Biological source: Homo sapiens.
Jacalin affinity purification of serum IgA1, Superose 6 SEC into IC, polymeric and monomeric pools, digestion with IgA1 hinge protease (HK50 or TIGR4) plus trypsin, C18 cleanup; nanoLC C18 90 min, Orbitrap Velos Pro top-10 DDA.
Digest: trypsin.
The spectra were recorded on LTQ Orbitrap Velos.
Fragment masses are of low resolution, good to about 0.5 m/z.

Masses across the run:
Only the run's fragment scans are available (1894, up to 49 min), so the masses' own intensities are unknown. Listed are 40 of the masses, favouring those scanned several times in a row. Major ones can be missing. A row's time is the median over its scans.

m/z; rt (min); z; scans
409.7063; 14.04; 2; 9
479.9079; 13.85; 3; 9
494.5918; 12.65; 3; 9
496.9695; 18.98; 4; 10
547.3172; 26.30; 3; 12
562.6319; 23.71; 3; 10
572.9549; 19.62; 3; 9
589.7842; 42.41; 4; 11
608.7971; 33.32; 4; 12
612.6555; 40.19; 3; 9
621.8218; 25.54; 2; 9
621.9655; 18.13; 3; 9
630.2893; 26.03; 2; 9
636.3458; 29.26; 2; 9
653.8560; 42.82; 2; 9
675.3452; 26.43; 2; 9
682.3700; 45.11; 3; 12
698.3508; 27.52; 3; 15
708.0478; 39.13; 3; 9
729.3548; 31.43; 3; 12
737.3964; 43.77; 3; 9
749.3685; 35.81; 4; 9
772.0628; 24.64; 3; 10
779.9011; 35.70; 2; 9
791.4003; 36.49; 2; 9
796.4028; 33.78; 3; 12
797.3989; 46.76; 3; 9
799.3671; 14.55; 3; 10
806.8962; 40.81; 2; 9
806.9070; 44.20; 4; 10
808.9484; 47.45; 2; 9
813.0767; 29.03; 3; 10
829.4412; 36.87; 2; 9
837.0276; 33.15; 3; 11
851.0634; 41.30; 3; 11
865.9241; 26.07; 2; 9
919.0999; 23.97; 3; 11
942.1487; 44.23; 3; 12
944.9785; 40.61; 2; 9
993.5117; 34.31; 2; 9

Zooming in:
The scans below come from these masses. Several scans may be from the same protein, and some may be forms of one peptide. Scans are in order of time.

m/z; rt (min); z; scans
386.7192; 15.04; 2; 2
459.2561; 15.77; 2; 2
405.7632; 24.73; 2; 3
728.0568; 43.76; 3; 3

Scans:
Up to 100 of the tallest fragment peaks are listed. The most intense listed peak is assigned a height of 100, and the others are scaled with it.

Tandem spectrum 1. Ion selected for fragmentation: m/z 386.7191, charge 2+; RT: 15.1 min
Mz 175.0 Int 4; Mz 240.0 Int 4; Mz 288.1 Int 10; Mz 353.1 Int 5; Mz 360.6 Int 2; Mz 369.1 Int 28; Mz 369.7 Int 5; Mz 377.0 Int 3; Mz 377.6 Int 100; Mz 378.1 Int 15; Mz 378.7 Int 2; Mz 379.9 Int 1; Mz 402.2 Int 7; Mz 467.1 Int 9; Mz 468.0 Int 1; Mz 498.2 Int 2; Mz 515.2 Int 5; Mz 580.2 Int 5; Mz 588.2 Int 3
Identified fragments:
| m/z | ion |
|---|---|
| 175.0 | y1 +R |
| 402.2 | y4 +GAV |
| 515.2 | y5 +L |
| 240.0 | b2-H2O |
| 353.1 | b3-H2O |
| 580.2 | b6-H2O |
| 377.6 | p-H2O^2 |
Candidate peptides:
1) QELGAVR (near certain)

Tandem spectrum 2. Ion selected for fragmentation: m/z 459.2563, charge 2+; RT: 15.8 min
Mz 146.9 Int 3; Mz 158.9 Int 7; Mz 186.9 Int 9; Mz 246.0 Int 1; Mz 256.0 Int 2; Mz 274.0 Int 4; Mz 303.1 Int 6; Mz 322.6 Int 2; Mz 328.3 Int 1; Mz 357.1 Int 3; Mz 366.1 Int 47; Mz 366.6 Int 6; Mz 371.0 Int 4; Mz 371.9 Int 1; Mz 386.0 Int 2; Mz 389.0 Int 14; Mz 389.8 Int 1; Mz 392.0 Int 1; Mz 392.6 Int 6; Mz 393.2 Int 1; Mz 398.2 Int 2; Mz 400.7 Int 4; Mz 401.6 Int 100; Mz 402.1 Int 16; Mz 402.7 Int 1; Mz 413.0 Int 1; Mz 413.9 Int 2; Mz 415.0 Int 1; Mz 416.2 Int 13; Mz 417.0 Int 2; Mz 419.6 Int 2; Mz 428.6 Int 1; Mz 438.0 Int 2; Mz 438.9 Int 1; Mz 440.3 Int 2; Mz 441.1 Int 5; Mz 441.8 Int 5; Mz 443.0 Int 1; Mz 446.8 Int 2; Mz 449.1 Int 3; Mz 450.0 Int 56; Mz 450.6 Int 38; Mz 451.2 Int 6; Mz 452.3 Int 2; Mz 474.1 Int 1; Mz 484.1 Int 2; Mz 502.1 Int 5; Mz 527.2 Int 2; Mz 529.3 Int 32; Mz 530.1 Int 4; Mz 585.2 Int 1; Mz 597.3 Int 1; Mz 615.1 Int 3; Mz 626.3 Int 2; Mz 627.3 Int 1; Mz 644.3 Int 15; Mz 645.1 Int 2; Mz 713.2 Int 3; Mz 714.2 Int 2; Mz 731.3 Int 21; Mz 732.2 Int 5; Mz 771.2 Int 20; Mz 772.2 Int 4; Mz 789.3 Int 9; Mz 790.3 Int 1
Identified fragments:
| m/z | ion |
|---|---|
| 146.9 | y1 +K |
| 303.1 | y2 +R |
| 416.2 | y3 +L |
| 644.3 | y5 +EV |
| 274.0 | b3 +SEG |
| 502.1 | b5 +EV |
| 615.1 | b6 +L |
| 771.2 | b7 +R |
| 450.0 | p-H2O^2 |
| 417.0 | y3 M+1 |
| 645.1 | y5 M+1 |
| 772.2 | b7 M+1 |
Candidate peptides:
1) SEGEVLRK (toss-up)

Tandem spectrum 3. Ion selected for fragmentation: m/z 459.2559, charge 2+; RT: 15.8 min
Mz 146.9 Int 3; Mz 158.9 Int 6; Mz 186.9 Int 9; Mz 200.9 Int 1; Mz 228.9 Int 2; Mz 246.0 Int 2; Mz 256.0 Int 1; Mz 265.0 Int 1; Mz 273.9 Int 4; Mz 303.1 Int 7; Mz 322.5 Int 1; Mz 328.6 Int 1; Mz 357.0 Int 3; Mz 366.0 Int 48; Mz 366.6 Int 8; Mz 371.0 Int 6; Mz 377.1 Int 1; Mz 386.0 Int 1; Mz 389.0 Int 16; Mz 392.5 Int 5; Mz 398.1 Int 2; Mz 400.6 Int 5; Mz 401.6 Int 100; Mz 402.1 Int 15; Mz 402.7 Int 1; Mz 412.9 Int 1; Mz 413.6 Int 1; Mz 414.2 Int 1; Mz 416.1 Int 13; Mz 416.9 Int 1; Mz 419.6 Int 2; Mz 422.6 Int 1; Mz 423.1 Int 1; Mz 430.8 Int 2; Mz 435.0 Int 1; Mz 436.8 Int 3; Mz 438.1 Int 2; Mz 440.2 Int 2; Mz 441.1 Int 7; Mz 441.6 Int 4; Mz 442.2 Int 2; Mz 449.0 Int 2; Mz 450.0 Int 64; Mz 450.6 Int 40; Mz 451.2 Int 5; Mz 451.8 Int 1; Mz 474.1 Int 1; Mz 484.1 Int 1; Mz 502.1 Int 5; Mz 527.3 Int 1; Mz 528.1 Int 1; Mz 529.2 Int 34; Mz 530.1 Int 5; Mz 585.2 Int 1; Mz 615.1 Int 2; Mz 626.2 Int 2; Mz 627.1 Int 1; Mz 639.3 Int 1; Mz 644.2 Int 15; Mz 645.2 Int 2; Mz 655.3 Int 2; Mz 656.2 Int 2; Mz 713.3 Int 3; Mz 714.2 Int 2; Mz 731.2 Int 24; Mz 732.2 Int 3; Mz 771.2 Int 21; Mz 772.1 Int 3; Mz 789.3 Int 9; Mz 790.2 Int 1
Identified fragments:
| m/z | ion |
|---|---|
| 146.9 | y1 +K |
| 303.1 | y2 +R |
| 416.1 | y3 +L |
| 644.2 | y5 +EV |
| 273.9 | b3 +SEG |
| 502.1 | b5 +EV |
| 615.1 | b6 +L |
| 771.2 | b7 +R |
| 626.2 | y5-H2O |
| 450.0 | p-H2O^2 |
| 416.9 | y3 M+1 |
| 627.1 | y5-H2O M+1 |
| 645.2 | y5 M+1 |
| 772.1 | b7 M+1 |
Candidate peptides:
1) SEGEVLRK (toss-up)

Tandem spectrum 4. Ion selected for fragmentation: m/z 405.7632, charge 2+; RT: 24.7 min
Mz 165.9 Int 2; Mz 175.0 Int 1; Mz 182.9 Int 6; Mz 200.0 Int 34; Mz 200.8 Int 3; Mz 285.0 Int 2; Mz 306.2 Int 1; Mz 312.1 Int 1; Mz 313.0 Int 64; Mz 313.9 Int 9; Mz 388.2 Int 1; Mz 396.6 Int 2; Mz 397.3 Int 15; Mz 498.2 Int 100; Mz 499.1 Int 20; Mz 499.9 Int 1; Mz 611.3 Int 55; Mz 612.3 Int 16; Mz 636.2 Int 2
Identified fragments:
| m/z | ion |
|---|---|
| 175.0 | y1 +R |
| 498.2 | y4 +PIL |
| 611.3 | y5 +I |
| 200.0 | b2 +AQ |
| 313.0 | b3 +I |
| 636.2 | b6 +PIL |
| 182.9 | b2-NH3 |
| 285.0 | a3 |
| 499.1 | y4 M+1 |
| 612.3 | y5 M+1 |
Candidate peptides:
1) AQIPILR (toss-up)

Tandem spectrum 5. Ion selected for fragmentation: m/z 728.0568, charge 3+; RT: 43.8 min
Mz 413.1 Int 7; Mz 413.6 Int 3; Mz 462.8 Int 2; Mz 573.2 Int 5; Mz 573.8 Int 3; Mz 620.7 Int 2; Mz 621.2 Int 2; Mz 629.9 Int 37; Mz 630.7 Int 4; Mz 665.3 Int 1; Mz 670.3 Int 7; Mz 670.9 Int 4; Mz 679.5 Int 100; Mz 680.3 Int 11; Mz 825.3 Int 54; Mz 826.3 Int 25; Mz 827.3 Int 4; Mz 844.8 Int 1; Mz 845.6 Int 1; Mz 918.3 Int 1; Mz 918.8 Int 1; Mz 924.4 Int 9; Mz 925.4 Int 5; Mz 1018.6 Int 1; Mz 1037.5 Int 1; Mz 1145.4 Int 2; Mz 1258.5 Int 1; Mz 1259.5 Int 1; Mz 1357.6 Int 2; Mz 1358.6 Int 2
Identified fragments:
| m/z | ion |
|---|---|
| 573.8 | b10^2 |
| 629.9 | b11^2 +L |
| 825.3 | b15^2 |
| 670.9 | b12-H2O^2 |
Candidate peptides:
1) KAFHTFCVVLLVFGSVSEAK (toss-up)

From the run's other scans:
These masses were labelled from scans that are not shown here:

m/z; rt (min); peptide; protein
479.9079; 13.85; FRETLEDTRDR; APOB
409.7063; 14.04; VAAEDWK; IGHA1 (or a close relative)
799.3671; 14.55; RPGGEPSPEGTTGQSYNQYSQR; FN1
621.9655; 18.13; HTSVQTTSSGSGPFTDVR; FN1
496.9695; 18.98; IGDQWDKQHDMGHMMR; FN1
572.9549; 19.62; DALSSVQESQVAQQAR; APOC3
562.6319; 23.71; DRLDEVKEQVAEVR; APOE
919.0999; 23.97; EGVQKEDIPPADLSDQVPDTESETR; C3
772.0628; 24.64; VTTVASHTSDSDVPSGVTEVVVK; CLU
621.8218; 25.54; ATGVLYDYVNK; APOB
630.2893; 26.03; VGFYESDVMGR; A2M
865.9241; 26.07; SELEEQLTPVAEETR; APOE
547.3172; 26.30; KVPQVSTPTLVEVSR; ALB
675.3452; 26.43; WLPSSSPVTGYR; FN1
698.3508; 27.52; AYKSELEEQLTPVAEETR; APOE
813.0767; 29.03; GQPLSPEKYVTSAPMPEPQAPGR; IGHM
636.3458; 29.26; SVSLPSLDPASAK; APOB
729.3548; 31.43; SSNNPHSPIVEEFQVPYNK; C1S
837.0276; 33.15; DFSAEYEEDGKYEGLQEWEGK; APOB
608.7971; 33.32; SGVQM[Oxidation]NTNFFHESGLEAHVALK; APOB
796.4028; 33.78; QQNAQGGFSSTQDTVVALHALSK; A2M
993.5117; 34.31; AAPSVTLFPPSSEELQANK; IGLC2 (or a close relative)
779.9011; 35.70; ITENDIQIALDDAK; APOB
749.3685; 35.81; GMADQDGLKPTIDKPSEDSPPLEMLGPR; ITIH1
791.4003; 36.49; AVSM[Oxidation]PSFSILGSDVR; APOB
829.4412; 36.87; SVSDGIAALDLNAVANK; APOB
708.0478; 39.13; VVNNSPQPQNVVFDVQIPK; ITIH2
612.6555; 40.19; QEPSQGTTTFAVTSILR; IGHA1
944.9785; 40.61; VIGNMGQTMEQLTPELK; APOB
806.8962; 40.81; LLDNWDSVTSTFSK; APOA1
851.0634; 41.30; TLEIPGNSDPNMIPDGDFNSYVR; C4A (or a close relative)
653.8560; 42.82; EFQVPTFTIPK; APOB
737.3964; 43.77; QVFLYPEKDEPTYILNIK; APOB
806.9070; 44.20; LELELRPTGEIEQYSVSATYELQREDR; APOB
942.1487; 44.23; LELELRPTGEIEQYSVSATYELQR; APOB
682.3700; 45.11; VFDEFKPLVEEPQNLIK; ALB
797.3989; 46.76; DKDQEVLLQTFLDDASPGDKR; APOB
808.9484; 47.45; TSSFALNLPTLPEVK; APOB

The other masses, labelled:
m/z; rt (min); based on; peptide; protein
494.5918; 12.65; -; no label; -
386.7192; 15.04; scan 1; QELGAVR; RBSN
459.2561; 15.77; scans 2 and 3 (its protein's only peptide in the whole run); SEGEVLRK (uncertain); TRPM5, if the peptide is right (rests on one peptide)
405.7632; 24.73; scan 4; AQIPILR (uncertain); APOB, if the peptide is right
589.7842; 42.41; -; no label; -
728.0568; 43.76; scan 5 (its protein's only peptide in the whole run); KAFHTFCVVLLVFGSVSEAK (uncertain); CCDC47, if the peptide is right (rests on one peptide)